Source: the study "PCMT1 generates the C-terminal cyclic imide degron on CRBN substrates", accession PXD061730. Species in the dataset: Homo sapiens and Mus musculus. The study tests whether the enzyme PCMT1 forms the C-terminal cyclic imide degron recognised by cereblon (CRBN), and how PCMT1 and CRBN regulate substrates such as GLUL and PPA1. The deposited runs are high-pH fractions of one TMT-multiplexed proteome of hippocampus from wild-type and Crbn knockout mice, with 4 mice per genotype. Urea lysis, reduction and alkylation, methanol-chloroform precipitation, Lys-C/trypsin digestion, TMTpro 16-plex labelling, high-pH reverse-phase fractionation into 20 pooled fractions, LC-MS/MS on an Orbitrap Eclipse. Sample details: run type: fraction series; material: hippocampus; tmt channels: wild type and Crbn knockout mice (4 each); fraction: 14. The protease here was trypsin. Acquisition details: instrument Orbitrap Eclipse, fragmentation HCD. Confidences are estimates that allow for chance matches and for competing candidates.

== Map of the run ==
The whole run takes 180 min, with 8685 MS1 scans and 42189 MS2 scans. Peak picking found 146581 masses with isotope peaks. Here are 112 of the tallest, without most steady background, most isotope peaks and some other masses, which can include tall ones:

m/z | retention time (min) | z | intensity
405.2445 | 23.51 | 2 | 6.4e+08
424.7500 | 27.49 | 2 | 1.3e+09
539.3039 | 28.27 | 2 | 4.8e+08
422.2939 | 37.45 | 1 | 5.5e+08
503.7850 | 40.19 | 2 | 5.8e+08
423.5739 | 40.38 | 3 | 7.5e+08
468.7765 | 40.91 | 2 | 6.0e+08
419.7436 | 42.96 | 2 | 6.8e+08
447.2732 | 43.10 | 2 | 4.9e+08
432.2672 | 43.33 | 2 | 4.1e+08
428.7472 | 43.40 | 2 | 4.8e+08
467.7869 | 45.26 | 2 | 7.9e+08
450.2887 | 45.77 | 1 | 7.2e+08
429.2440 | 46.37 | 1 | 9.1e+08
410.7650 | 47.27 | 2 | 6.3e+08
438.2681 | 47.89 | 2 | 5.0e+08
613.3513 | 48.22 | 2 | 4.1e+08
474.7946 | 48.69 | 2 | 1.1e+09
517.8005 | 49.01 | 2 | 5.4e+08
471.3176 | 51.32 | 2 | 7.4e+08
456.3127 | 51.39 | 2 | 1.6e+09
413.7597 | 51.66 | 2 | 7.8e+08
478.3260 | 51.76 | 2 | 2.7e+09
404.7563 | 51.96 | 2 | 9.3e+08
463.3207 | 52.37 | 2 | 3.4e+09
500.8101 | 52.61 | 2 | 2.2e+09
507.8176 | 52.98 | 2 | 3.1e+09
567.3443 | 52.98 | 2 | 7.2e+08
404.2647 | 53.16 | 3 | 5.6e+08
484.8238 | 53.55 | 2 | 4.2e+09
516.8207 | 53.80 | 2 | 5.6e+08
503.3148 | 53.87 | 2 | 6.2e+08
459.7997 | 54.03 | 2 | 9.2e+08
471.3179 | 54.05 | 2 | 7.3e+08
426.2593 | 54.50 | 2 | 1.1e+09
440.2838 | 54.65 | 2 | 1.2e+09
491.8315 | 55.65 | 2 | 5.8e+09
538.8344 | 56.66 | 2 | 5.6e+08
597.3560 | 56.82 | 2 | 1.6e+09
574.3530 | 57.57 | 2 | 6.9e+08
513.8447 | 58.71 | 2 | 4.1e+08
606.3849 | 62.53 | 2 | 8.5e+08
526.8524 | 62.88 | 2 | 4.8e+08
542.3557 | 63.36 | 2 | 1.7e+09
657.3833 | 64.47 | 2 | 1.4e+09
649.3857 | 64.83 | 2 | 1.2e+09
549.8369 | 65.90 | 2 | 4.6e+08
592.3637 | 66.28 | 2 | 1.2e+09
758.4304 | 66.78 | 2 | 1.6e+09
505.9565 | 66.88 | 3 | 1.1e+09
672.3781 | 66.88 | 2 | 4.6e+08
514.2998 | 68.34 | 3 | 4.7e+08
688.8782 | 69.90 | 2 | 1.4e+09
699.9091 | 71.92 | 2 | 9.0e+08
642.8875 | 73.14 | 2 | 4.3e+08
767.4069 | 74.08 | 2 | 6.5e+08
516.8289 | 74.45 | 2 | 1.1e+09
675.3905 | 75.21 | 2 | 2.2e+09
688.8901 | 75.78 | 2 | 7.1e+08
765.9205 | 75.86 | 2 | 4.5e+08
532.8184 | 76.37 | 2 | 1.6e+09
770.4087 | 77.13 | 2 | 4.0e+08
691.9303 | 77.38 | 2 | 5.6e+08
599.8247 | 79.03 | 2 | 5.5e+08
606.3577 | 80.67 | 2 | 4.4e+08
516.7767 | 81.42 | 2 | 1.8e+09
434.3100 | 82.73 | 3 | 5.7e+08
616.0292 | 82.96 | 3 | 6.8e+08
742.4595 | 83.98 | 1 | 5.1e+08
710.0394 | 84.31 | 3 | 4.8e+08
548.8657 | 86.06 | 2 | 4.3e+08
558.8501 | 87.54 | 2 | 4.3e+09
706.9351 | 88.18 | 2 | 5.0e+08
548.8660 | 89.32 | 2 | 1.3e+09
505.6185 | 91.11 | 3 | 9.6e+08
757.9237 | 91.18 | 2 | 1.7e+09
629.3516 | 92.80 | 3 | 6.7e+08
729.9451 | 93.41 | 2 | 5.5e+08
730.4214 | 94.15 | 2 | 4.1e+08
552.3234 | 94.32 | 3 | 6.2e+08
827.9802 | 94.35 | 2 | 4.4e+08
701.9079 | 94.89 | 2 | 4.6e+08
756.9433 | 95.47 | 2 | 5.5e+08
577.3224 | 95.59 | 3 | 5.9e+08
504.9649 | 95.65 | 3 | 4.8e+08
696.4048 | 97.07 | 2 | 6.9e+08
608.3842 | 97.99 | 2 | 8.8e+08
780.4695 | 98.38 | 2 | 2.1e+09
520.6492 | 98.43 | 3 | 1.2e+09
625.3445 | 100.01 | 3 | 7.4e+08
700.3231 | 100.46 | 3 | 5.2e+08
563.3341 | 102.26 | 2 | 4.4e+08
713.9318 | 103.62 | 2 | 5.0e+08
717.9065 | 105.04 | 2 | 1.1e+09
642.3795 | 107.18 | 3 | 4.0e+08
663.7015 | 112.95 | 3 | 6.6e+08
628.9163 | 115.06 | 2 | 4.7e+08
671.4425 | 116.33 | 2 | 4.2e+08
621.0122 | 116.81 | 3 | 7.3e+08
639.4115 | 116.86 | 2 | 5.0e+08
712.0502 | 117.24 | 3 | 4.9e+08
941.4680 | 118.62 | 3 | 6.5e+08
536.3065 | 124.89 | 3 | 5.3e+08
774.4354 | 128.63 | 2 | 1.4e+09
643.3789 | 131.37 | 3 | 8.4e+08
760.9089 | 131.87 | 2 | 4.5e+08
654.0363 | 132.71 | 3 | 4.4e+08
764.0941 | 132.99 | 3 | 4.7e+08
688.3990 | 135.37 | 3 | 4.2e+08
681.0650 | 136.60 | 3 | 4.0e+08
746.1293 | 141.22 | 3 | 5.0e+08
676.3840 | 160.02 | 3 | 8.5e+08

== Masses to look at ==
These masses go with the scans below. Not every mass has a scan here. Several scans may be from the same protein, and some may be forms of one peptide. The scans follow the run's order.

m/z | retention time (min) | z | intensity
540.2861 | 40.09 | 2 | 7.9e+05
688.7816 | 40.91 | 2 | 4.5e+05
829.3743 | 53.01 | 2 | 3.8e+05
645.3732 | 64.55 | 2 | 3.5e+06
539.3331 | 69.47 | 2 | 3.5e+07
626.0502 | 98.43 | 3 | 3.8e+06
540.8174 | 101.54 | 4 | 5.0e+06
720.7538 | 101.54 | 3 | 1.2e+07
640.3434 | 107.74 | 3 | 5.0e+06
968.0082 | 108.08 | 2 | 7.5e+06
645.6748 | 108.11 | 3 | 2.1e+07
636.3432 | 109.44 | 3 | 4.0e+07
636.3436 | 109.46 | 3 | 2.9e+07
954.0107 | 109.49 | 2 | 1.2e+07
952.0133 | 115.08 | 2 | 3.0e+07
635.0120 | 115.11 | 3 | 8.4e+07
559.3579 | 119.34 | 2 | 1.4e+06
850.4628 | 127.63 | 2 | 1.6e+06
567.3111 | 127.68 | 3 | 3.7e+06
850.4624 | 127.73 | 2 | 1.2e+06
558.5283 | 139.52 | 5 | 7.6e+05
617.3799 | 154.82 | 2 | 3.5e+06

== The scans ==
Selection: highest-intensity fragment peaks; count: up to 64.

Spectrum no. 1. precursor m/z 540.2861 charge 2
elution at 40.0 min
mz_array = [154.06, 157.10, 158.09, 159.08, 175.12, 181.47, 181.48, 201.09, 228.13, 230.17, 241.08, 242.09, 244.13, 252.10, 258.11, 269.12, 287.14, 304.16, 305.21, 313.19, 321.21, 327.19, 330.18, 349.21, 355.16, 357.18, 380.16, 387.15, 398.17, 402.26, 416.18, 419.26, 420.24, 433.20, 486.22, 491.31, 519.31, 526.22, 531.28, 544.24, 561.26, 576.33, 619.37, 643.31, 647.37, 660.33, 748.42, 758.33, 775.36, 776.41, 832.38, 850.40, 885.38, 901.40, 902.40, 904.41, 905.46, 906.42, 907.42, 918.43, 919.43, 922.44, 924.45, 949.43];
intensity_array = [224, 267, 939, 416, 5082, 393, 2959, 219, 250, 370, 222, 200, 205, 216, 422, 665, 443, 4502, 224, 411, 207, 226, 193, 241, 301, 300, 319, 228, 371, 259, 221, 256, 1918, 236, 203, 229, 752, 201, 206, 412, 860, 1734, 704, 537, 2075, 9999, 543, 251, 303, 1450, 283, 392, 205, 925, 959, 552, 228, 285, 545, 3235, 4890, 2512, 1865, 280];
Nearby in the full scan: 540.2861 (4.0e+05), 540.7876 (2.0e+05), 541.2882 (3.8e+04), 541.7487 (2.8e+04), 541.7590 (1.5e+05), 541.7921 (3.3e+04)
Candidate: [TMTpro]-DVGAEER
How sure: 99%
Protein: NADH:ubiquinone oxidoreductase core subunit V3 (Ndufv3, Q3U422)
Peaks accounted for: 175.12 = y(1) +R, 304.16 = y(2) +E, 433.20 = y(3) +E, 561.26 = y(5) +GA, 660.33 = y(6) +V, 420.24 = b(1) +[TMTpro]-D, 519.31 = b(2) +V, 576.33 = b(3) +G, 647.37 = b(4) +A, 776.41 = b(5) +E, 905.46 = b(6) +E, 158.09 = y(1)-NH3, 287.14 = y(2)-NH3, 416.18 = y(3)-NH3, 544.24 = y(5)-NH3, 643.31 = y(6)-NH3, 491.31 = a(2), 619.37 = a(4), 748.42 = a(5), 531.28 = prec-H2O(2+), 157.10 = int VG, 201.09 = int AE, 228.13 = int VGA, 258.11 = int GAE, 357.18 = int VGAE, 387.15 = int GAEE, 305.21 = whole tag

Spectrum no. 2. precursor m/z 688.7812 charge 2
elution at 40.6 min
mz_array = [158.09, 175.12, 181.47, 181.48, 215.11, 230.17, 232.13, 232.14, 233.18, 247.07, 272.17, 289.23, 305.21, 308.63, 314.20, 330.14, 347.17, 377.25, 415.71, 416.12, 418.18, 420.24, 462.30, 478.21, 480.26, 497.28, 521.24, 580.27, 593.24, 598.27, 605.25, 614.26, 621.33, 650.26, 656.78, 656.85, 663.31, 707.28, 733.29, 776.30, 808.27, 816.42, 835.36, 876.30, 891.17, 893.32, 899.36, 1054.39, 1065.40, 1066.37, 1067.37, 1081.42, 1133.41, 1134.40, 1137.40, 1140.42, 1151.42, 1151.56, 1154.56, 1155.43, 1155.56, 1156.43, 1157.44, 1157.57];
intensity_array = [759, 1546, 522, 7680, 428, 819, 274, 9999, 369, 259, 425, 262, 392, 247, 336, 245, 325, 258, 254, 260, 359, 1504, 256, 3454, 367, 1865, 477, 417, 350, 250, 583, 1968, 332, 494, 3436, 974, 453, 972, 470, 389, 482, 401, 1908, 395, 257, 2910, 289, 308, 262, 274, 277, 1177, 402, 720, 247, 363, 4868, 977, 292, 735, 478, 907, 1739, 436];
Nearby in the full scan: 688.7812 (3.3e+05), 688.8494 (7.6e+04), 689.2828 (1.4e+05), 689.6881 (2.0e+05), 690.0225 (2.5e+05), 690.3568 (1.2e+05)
Candidate: [TMTpro]-DC[Carbamidomethyl]M[Oxidation]GDMDGR
How sure: 99%
Protein: ADP-ribosylhydrolase ARH1 (Adprh, P54923)
Peaks accounted for: 175.12 = y(1) +R, 232.14 = y(2) +G, 347.17 = y(3) +D, 478.21 = y(4) +M, 593.24 = y(5) +D, 650.26 = y(6) +G, 420.24 = b(1) +[TMTpro]-D, 580.27 = b(2) +C[Carbamidomethyl], 899.36 = b(5) +M[Oxidation]GD, 158.09 = y(1)-NH3, 215.11 = y(2)-NH3, 330.14 = y(3)-NH3, 733.29 = y(7)-CH4SO, 893.32 = y(8)-CH4SO, 663.31 = b(3)-CH4SO, 835.36 = b(5)-CH4SO, 1081.42 = b(7)-CH4SO, 656.78 = prec-CH4SO(2+), 305.21 = whole tag

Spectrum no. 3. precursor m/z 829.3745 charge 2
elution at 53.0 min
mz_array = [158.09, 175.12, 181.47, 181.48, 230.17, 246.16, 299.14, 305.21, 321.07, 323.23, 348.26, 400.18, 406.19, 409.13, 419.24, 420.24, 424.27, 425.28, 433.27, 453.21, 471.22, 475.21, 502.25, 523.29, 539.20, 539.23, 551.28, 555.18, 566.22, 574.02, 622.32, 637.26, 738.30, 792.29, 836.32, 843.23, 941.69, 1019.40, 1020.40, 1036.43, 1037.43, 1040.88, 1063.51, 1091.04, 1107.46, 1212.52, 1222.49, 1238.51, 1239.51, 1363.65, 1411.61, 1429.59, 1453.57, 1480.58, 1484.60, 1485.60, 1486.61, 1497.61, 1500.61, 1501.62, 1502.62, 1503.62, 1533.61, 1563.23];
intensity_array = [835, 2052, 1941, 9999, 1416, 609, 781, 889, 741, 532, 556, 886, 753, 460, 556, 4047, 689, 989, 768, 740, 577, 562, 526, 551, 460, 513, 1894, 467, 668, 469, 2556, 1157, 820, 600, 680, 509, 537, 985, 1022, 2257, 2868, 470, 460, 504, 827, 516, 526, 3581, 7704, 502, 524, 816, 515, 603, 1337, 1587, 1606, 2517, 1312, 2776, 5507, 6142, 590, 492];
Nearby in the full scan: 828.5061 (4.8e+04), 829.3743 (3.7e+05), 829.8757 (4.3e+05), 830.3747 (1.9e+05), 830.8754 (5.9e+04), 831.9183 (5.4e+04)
Candidate: [TMTpro]-DMAPSNTAC[Carbamidomethyl]C[Carbamidomethyl]AR
How sure: 99%
Protein: Leucine-rich repeat-containing protein 4C (Lrrc4c, Q8C031)
Peaks accounted for: 175.12 = y(1) +R, 246.16 = y(2) +A, 406.19 = y(3) +C[Carbamidomethyl], 566.22 = y(4) +C[Carbamidomethyl], 637.26 = y(5) +A, 738.30 = y(6) +T, 1036.43 = y(9) +PSN, 1107.46 = y(10) +A, 1238.51 = y(11) +M, 420.24 = b(1) +[TMTpro]-D, 551.28 = b(2) +M, 622.32 = b(3) +A, 158.09 = y(1)-NH3, 1019.40 = y(9)-NH3, 523.29 = a(2), 299.14 = int PSN, 400.18 = int PSNT, 471.22 = int PSNTA, 305.21 = whole tag, 1020.40 = y(9)-NH3 isotope, 1037.43 = y(9) isotope

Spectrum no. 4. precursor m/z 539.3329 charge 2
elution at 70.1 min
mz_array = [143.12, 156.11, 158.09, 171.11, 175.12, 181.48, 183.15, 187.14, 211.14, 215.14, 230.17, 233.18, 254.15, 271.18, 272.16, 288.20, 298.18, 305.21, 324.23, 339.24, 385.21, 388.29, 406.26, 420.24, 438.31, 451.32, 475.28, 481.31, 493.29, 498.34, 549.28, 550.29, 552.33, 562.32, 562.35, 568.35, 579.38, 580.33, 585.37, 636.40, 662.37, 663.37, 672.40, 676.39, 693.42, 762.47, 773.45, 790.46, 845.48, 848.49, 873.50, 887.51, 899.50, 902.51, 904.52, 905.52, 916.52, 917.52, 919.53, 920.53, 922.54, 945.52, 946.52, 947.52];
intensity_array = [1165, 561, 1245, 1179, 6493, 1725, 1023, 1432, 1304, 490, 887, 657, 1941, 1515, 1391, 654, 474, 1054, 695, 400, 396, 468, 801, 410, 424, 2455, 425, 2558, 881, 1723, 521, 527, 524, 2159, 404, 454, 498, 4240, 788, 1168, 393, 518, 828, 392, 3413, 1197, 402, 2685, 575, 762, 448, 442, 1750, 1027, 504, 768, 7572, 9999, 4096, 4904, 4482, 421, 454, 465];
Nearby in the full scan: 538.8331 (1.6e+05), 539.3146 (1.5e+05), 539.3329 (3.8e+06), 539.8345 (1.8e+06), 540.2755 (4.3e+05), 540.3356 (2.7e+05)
Candidate: [TMTpro]-TSSPLLR
How sure: 99%
Protein: NADH:ubiquinone oxidoreductase core subunit V3 (Ndufv3, Q3U422)
Peaks accounted for: 175.12 = y(1) +R, 288.20 = y(2) +L, 498.34 = y(4) +PL, 585.37 = y(5) +S, 672.40 = y(6) +S, 406.26 = b(1) +[TMTpro]-T, 493.29 = b(2) +S, 580.33 = b(3) +S, 790.46 = b(5) +PL, 158.09 = y(1)-NH3, 271.18 = y(2)-NH3, 481.31 = y(4)-NH3, 568.35 = y(5)-NH3, 475.28 = b(2)-H2O, 562.32 = b(3)-H2O, 552.33 = a(3), 762.47 = a(5), 298.18 = int SPL, 324.23 = int PLL, 385.21 = int SSPL, 305.21 = whole tag

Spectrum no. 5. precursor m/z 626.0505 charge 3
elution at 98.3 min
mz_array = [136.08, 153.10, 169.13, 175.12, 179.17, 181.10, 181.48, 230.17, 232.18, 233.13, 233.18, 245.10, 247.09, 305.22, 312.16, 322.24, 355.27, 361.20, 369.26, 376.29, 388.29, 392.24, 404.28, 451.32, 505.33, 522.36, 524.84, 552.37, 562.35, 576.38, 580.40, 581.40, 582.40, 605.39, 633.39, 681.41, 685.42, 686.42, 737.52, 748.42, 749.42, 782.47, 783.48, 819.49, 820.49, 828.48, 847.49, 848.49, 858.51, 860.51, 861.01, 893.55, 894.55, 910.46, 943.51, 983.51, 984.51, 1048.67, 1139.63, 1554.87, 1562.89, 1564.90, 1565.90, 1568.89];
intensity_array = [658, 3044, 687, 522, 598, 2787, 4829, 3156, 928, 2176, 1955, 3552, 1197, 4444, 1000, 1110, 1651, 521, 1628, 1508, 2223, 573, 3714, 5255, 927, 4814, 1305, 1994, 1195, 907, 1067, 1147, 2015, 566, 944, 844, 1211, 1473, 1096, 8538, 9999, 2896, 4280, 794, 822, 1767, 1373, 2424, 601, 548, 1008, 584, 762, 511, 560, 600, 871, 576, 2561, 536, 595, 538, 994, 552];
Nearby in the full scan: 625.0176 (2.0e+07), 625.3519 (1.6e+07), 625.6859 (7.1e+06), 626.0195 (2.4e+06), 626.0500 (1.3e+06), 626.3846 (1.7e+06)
Candidate: [TMTpro]-K[TMTpro]PVDFETK[TMTpro]
How sure: 99%
Protein: Cadherin-11 (Cdh11, P55288)
Peaks accounted for: 451.32 = y(1) +K[TMTpro], 552.37 = y(2) +T, 681.41 = y(3) +E, 828.48 = y(4) +F, 943.51 = y(5) +D, 1139.63 = y(7) +PV, 737.52 = b(1) +[TMTpro]-K[TMTpro], 369.26 = b(1)(2+), 1048.67 = b(4) +PVD, 524.84 = b(4)(2+), 305.22 = whole tag
Looks chimeric with: [TMTpro]-VTGADVPM[Oxidation]PYAK[TMTpro] (3+, m/z 625.02): 505.33 = b(2), 522.36 = y(2), 562.35 = b(3), 633.39 = b(4), 685.42 = y(3), 748.42 = b(5), 782.47 = y(4), 847.49 = b(6)

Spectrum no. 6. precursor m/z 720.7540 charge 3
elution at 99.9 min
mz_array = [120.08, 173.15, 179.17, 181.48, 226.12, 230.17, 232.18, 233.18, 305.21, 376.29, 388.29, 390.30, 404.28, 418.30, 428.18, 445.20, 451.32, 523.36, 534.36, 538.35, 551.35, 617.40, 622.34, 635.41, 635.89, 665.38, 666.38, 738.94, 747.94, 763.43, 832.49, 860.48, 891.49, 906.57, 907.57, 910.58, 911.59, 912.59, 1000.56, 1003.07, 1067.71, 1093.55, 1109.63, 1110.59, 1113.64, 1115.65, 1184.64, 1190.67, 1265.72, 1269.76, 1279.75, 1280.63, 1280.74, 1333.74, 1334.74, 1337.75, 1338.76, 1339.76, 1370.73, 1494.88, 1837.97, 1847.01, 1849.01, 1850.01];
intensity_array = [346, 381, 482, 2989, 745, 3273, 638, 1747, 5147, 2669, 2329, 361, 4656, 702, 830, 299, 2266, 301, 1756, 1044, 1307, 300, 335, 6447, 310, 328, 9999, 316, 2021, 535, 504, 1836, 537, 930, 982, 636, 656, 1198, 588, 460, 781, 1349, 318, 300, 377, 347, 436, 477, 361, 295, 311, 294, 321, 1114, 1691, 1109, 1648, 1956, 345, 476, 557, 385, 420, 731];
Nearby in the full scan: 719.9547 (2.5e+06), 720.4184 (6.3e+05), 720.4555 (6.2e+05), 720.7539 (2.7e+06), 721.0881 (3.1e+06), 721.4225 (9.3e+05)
Candidate: [TMTpro]-VFDPQSDK[TMTpro]PSK[TMTpro]
How sure: 99%
Protein: Actin-related protein 2/3 complex subunit 3 (Arpc3, Q9JM76)
Peaks accounted for: 451.32 = y(1) +K[TMTpro], 538.35 = y(2) +S, 635.41 = y(3) +P, 1067.71 = y(4) +K[TMTpro], 534.36 = y(4)(2+), 1269.76 = y(6) +SD, 1494.88 = y(8) +PQ, 747.94 = y(8)(2+), 404.28 = b(1) +[TMTpro]-V, 551.35 = b(2) +F, 666.38 = b(3) +D, 763.43 = b(4) +P, 891.49 = b(5) +Q, 1093.55 = b(7) +SD, 617.40 = y(3)-H2O, 738.94 = y(8)-H2O(2+), 376.29 = a(1), 523.36 = a(2), 226.12 = int PQ, 428.18 = int DPQS, 860.48 = int PQSDK[TMTpro], 120.08 = imm F, 305.21 = whole tag

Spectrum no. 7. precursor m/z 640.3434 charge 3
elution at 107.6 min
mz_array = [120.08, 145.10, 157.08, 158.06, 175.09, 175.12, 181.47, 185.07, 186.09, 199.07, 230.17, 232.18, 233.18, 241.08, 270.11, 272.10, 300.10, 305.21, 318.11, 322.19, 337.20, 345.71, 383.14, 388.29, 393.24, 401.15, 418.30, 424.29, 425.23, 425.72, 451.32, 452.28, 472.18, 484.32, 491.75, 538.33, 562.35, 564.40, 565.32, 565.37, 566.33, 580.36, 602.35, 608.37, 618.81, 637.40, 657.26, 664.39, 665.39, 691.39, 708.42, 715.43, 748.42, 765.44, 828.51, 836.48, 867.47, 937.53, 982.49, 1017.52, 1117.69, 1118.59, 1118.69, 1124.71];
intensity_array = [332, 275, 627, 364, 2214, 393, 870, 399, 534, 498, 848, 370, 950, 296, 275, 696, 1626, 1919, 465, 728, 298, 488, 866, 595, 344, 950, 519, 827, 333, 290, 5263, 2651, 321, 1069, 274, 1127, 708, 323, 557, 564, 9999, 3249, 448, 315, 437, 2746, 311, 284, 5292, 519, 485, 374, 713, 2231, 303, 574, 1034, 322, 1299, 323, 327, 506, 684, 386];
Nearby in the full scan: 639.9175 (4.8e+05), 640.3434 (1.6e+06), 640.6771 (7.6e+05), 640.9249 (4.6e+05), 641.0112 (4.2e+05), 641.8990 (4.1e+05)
Candidate: [TMTpro]-FNVW[Oxidation]DTAGQEK[TMTpro]
How sure: 90%
Protein: GTP-binding nuclear protein Ran (Ran, P62827) (or a close relative)
Peaks accounted for: 451.32 = y(1) +K[TMTpro], 580.36 = y(2) +E, 708.42 = y(3) +Q, 765.44 = y(4) +G, 836.48 = y(5) +A, 937.53 = y(6) +T, 452.28 = b(1) +[TMTpro]-F, 566.33 = b(2) +N, 665.39 = b(3) +V, 867.47 = b(4) +W[Oxidation], 982.49 = b(5) +D, 562.35 = y(2)-H2O, 691.39 = y(3)-NH3, 345.71 = y(3)-H2O(2+), 748.42 = y(4)-NH3, 618.81 = y(8)-H2O(2+), 424.29 = a(1), 538.33 = a(2), 637.40 = a(3), 186.09 = int GQ, 318.11 = int W[Oxidation]D, 120.08 = imm F, 305.21 = whole tag

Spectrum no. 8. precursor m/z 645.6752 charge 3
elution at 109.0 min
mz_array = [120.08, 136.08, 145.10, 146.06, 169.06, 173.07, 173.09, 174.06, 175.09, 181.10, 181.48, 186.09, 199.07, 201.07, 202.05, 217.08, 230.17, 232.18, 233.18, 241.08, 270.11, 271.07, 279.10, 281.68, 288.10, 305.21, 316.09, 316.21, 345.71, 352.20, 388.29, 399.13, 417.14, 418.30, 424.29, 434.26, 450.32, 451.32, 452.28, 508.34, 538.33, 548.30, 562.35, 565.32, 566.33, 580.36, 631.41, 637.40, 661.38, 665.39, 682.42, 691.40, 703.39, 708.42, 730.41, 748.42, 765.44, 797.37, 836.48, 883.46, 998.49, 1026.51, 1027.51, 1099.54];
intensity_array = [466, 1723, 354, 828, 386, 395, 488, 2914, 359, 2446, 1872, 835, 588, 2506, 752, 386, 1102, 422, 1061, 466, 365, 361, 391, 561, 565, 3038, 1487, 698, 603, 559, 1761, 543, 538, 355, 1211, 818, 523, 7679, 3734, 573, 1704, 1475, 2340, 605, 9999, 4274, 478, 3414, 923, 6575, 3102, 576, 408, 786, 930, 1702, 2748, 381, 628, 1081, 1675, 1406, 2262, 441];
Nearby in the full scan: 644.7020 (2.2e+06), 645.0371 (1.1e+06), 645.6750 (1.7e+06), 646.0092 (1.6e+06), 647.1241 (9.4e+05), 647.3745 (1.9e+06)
Relative to scan 7, the neutral mass is about 16.00 Da heavier. Recurring here: scan 7's b(1), b(2), b(3), y(1), y(2), y(3), y(4) and y(5). Shifted by that mass: scan 7's b(4) to 883.46, b(5) to 998.49.
Candidate: [TMTpro]-FNVW[Dioxidation]DTAGQEK[TMTpro]
How sure: 90%
Protein: GTP-binding nuclear protein Ran (Ran, P62827) (or a close relative)
Peaks accounted for: 451.32 = y(1) +K[TMTpro], 580.36 = y(2) +E, 708.42 = y(3) +Q, 765.44 = y(4) +G, 836.48 = y(5) +A, 452.28 = b(1) +[TMTpro]-F, 566.33 = b(2) +N, 665.39 = b(3) +V, 883.46 = b(4) +W[Dioxidation], 998.49 = b(5) +D, 1099.54 = b(6) +T, 562.35 = y(2)-H2O, 281.68 = y(2)-H2O(2+), 691.40 = y(3)-NH3, 345.71 = y(3)-H2O(2+), 748.42 = y(4)-NH3, 424.29 = a(1), 538.33 = a(2), 637.40 = a(3), 145.10 = int TA-CO, 173.09 = int TA, 186.09 = int GQ, 199.07 = int DT-H2O, 217.08 = int DT, 120.08 = imm F, 305.21 = whole tag

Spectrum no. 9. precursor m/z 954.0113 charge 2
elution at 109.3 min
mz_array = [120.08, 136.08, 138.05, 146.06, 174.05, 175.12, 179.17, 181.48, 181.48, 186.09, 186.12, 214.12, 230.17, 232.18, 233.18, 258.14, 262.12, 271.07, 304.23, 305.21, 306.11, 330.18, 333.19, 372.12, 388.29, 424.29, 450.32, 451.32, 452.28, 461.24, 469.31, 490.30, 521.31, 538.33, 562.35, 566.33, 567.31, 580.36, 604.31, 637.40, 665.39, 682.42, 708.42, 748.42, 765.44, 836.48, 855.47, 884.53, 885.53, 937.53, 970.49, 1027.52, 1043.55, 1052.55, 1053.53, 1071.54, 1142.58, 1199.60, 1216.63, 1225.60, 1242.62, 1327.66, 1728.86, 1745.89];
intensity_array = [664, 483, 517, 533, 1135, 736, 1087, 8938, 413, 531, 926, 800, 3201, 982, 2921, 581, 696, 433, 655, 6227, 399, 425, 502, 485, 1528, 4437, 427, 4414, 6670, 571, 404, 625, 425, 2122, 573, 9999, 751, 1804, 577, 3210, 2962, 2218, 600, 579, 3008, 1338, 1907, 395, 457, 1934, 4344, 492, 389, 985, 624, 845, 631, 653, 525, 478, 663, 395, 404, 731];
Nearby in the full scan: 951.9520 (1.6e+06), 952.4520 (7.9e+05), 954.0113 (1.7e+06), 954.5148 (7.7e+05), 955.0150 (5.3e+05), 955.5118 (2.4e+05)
Compared with scan 7, the neutral mass is about 12.00 Da lighter. Shared peaks include scan 7's b(2), b(3), y(1), y(2), y(3), y(4), y(5) and y(6). Moved by the same mass: that scan's b(4) to 855.47, b(5) to 970.49.
Candidate: [TMTpro]-FNVW[Trp->Kynurenin]DTAGQEK[TMTpro]
How sure: 90%
Protein: GTP-binding nuclear protein Ran (Ran, P62827) (or a close relative)
Peaks accounted for: 451.32 = y(1) +K[TMTpro], 580.36 = y(2) +E, 708.42 = y(3) +Q, 765.44 = y(4) +G, 836.48 = y(5) +A, 937.53 = y(6) +T, 1052.55 = y(7) +D, 1242.62 = y(8) +W[Trp->Kynurenin], 452.28 = b(1) +[TMTpro]-F, 566.33 = b(2) +N, 665.39 = b(3) +V, 855.47 = b(4) +W[Trp->Kynurenin], 970.49 = b(5) +D, 1071.54 = b(6) +T, 1142.58 = b(7) +A, 1199.60 = b(8) +G, 1327.66 = b(9) +Q, 562.35 = y(2)-H2O, 748.42 = y(4)-NH3, 1225.60 = y(8)-NH3, 1053.53 = b(6)-H2O, 424.29 = a(1), 538.33 = a(2), 637.40 = a(3), 1043.55 = a(6), 186.09 = int GQ, 186.12 = int NV-CO, 214.12 = int NV, 306.11 = int W[Trp->Kynurenin]D, 120.08 = imm F, 305.21 = whole tag

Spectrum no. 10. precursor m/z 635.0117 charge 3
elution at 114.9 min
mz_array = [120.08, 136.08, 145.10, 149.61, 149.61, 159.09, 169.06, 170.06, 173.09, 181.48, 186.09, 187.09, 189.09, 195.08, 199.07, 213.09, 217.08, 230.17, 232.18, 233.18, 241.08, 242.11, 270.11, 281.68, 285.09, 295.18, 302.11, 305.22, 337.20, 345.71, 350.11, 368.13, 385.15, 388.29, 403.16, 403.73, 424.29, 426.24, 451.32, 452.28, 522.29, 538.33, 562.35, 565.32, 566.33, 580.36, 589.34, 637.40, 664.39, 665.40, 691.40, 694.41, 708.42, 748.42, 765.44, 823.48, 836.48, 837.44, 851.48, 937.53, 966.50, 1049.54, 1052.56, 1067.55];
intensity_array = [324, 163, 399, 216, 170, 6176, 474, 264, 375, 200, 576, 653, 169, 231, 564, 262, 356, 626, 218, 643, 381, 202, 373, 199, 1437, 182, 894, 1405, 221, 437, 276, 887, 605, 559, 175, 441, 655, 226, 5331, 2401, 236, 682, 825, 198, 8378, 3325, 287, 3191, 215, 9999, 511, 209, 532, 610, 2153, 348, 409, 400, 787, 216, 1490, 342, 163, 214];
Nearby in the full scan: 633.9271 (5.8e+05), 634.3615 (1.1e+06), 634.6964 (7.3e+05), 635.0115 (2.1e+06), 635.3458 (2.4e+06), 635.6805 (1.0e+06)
Against scan 9, the neutral mass is about 3.99 Da lighter. Shared peaks include scan 9's b(3), y(1), y(2), y(3), y(4), y(5), y(6) and y(7). Moved by the same mass: that scan's b(4) to 851.48, b(5) to 966.50, b(6) to 1067.55.
Candidate: [TMTpro]-FNVWDTAGQEK[TMTpro]
How sure: 99%
Protein: GTP-binding nuclear protein Ran (Ran, P62827) (or a close relative)
Peaks accounted for: 451.32 = y(1) +K[TMTpro], 580.36 = y(2) +E, 708.42 = y(3) +Q, 765.44 = y(4) +G, 836.48 = y(5) +A, 937.53 = y(6) +T, 1052.56 = y(7) +D, 452.28 = b(1) +[TMTpro]-F, 566.33 = b(2) +N, 665.40 = b(3) +V, 851.48 = b(4) +W, 966.50 = b(5) +D, 1067.55 = b(6) +T, 562.35 = y(2)-H2O, 281.68 = y(2)-H2O(2+), 691.40 = y(3)-NH3, 345.71 = y(3)-H2O(2+), 748.42 = y(4)-NH3, 1049.54 = b(6)-H2O, 424.29 = a(1), 538.33 = a(2), 637.40 = a(3), 823.48 = a(4), 145.10 = int TA-CO, 173.09 = int TA, 186.09 = int GQ, 189.09 = int DT-CO, 199.07 = int DT-H2O, 217.08 = int DT, 302.11 = int WD, 385.15 = int WDT-H2O, 403.16 = int WDT, 120.08 = imm F, 159.09 = imm W, 305.22 = whole tag

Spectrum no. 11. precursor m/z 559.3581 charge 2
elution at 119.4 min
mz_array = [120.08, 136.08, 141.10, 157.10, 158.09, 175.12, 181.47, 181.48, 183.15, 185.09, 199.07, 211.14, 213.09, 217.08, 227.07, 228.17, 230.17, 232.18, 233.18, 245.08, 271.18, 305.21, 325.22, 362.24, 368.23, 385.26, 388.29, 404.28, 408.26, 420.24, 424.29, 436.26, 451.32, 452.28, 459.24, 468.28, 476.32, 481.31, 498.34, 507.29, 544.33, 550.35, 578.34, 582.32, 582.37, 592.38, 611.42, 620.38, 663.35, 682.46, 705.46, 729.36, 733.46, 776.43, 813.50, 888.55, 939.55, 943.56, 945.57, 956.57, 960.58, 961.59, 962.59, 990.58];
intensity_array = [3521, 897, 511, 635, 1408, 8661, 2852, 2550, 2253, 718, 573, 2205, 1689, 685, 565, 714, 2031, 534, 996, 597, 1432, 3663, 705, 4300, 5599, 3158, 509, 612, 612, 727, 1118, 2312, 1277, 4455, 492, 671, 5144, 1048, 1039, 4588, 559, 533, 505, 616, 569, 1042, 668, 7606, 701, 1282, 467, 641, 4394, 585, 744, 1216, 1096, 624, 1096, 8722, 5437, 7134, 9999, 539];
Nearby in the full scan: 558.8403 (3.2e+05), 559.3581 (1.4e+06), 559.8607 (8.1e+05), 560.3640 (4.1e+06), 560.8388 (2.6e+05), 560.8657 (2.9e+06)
Candidate: [TMTpro]-MALLPLR
How sure: 50%
Runners-up: [TMTpro]-MALLPIR - 50%
Protein: Actin-related protein 2/3 complex subunit 3 (Arpc3, Q9JM76)
Peaks accounted for (first sequence): 175.12 = y(1) +R, 385.26 = y(3) +PL, 498.34 = y(4) +L, 611.42 = y(5) +L, 682.46 = y(6) +A, 436.26 = b(1) +[TMTpro]-M, 507.29 = b(2) +A, 620.38 = b(3) +L, 733.46 = b(4) +L, 158.09 = y(1)-NH3, 271.18 = y(2)-NH3, 368.23 = y(3)-NH3, 481.31 = y(4)-NH3, 408.26 = a(1), 592.38 = a(3), 705.46 = a(4), 550.35 = prec-H2O(2+), 305.21 = whole tag

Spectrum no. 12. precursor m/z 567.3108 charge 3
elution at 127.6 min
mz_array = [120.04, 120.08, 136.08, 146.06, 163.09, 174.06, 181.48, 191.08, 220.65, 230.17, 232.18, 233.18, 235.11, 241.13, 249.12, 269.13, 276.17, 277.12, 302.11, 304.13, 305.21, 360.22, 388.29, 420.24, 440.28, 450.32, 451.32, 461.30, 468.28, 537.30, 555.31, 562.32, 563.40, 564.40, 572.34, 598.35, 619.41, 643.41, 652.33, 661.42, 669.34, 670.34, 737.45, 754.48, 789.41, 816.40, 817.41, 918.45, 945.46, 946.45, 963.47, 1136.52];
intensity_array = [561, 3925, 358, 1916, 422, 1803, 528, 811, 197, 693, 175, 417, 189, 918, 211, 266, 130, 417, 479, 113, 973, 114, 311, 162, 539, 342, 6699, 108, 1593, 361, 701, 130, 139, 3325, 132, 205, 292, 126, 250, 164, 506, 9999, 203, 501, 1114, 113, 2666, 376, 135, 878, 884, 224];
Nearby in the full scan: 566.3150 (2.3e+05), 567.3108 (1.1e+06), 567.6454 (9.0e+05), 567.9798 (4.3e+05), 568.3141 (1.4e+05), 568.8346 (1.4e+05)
Candidate: [TMTpro]-YSDFEW[Trp->Kynurenin]LK[TMTpro]
How sure: 90%
Protein: Sorting nexin-12 (Snx12, O70493)
Peaks accounted for: 451.32 = y(1) +K[TMTpro], 564.40 = y(2) +L, 754.48 = y(3) +W[Trp->Kynurenin], 468.28 = b(1) +[TMTpro]-Y, 555.31 = b(2) +S, 670.34 = b(3) +D, 817.41 = b(4) +F, 946.45 = b(5) +E, 1136.52 = b(6) +W[Trp->Kynurenin], 737.45 = y(3)-NH3, 537.30 = b(2)-H2O, 652.33 = b(3)-H2O, 440.28 = a(1), 789.41 = a(4), 918.45 = a(5), 249.12 = int FE-CO, 277.12 = int FE, 120.08 = imm F, 136.08 = imm Y, 305.21 = whole tag

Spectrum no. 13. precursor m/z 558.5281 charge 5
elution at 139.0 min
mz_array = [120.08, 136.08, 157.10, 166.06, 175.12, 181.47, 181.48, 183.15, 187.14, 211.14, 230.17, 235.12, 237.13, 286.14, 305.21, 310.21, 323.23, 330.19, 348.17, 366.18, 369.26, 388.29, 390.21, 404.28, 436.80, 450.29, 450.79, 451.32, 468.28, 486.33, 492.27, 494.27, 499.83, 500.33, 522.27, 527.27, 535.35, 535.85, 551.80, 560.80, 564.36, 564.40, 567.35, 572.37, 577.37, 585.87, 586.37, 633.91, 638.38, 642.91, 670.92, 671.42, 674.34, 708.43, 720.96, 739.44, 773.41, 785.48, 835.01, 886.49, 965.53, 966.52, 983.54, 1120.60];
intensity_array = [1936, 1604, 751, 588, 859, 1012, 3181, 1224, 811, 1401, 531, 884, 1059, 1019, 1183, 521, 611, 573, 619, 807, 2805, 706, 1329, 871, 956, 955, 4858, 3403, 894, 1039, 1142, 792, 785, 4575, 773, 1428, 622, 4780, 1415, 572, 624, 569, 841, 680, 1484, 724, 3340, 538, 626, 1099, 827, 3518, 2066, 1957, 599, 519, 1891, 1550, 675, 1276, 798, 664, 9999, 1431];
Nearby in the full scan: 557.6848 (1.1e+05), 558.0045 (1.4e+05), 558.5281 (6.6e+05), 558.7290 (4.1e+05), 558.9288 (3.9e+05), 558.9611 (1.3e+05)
Candidate: [TMTpro]-K[TMTpro]YVATLGVEVHPLVFHTNR
How sure: 99%
Protein: GTP-binding nuclear protein Ran (Ran, P62827)
Peaks accounted for: 175.12 = y(1) +R, 390.21 = y(3) +TN, 527.27 = y(4) +H, 674.34 = y(5) +F, 773.41 = y(6) +V, 886.49 = y(7) +L, 983.54 = y(8) +P, 492.27 = y(8)(2+), 1120.60 = y(9) +H, 560.80 = y(9)(2+), 369.26 = b(1)(2+) +[TMTpro]-K[TMTpro], 450.79 = b(2)(2+) +Y, 500.33 = b(3)(2+) +V, 535.85 = b(4)(2+) +A, 586.37 = b(5)(2+) +T, 642.91 = b(6)(2+) +L, 671.42 = b(7)(2+) +G, 720.96 = b(8)(2+) +V, 785.48 = b(9)(2+) +E, 835.01 = b(10)(2+) +V, 965.53 = y(8)-H2O, 966.52 = y(8)-NH3, 551.80 = y(9)-H2O(2+), 577.37 = b(5)-H2O(2+), 633.91 = b(6)-H2O(2+), 157.10 = int GV, 183.15 = int PL-CO, 211.14 = int PL, 235.12 = int HP, 237.13 = int VH, 286.14 = int GVE, 310.21 = int PLV, 348.17 = int EVH-H2O, 366.18 = int EVH, 120.08 = imm F, 136.08 = imm Y, 305.21 = whole tag

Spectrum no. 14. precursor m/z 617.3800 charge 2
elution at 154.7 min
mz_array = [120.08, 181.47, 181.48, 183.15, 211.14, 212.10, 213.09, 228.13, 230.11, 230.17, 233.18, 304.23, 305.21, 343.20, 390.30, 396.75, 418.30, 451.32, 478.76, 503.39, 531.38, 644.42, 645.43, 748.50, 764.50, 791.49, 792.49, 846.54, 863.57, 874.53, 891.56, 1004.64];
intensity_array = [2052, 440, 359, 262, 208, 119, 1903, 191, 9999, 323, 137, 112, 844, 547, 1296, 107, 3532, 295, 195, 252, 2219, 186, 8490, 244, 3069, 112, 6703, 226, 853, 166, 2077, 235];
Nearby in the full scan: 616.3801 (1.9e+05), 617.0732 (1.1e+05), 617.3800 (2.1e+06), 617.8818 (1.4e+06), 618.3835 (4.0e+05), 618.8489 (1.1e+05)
Candidate: [TMTpro]-LLNFVLPN
How sure: 99%
Protein: Monoglyceride lipase (Mgll, O35678)
Peaks accounted for: 230.11 = y(2) +PN, 343.20 = y(3) +L, 418.30 = b(1) +[TMTpro]-L, 531.38 = b(2) +L, 645.43 = b(3) +N, 792.49 = b(4) +F, 891.56 = b(5) +V, 1004.64 = b(6) +L, 212.10 = y(2)-H2O, 213.09 = y(2)-NH3, 874.53 = b(5)-NH3, 390.30 = a(1), 503.39 = a(2), 764.50 = a(4), 863.57 = a(5), 183.15 = int LP-CO, 211.14 = int LP, 228.13 = int LN, 120.08 = imm F, 305.21 = whole tag

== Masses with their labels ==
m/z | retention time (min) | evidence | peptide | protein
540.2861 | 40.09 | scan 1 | [TMTpro]-DVGAEER | Ndufv3
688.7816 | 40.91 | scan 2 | [TMTpro]-DC[Carbamidomethyl]M[Oxidation]GDMDGR | Adprh
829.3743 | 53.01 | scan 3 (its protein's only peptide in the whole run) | [TMTpro]-DMAPSNTAC[Carbamidomethyl]C[Carbamidomethyl]AR | Lrrc4c (rests on one peptide)
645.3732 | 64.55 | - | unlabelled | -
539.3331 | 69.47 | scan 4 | [TMTpro]-TSSPLLR | Ndufv3
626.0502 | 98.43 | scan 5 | [TMTpro]-K[TMTpro]PVDFETK[TMTpro] | Cdh11
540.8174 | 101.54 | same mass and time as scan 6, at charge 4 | [TMTpro]-VFDPQSDK[TMTpro]PSK[TMTpro] | Arpc3
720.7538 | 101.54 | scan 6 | [TMTpro]-VFDPQSDK[TMTpro]PSK[TMTpro] | Arpc3
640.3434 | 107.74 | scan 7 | [TMTpro]-FNVW[Oxidation]DTAGQEK[TMTpro] | Ran (or a close relative)
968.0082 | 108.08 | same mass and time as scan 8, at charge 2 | [TMTpro]-FNVW[Dioxidation]DTAGQEK[TMTpro] | Ran (or a close relative)
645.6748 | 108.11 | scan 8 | [TMTpro]-FNVW[Dioxidation]DTAGQEK[TMTpro] | Ran (or a close relative)
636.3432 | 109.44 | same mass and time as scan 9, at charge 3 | [TMTpro]-FNVW[Trp->Kynurenin]DTAGQEK[TMTpro] | Ran (or a close relative)
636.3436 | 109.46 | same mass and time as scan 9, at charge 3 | [TMTpro]-FNVW[Trp->Kynurenin]DTAGQEK[TMTpro] | Ran (or a close relative)
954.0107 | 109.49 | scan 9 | [TMTpro]-FNVW[Trp->Kynurenin]DTAGQEK[TMTpro] | Ran (or a close relative)
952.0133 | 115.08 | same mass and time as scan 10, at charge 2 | [TMTpro]-FNVWDTAGQEK[TMTpro] | Ran (or a close relative)
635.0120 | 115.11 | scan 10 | [TMTpro]-FNVWDTAGQEK[TMTpro] | Ran (or a close relative)
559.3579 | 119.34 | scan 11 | [TMTpro]-MALLPLR (I or L uncertain) | Arpc3
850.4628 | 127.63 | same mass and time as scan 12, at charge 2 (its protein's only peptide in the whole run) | [TMTpro]-YSDFEW[Trp->Kynurenin]LK[TMTpro] | Snx12 (rests on one peptide)
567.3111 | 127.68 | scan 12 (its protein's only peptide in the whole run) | [TMTpro]-YSDFEW[Trp->Kynurenin]LK[TMTpro] | Snx12 (rests on one peptide)
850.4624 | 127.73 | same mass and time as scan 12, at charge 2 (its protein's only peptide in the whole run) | [TMTpro]-YSDFEW[Trp->Kynurenin]LK[TMTpro] | Snx12 (rests on one peptide)
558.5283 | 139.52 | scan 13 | [TMTpro]-K[TMTpro]YVATLGVEVHPLVFHTNR | Ran
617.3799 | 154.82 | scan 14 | [TMTpro]-LLNFVLPN | Mgll

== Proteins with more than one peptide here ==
- Scans 1 and 4: 2 peptides of NADH:ubiquinone oxidoreductase core subunit V3 (Ndufv3, Q3U422). These scans cover residues 58-64 and 342-348 of its 468 residues.
- Scans 6 and 11: 2 peptides of Actin-related protein 2/3 complex subunit 3 (Arpc3, Q9JM76). These scans cover residues 19-25 and 148-158 of its 178 residues.
- Scans 7, 8, 9, 10 and 13: 2 peptides of GTP-binding nuclear protein Ran (Ran, P62827). These scans cover residues 38-56 and 61-71 of its 216 residues. 1 of the peptides could also come from a close relative.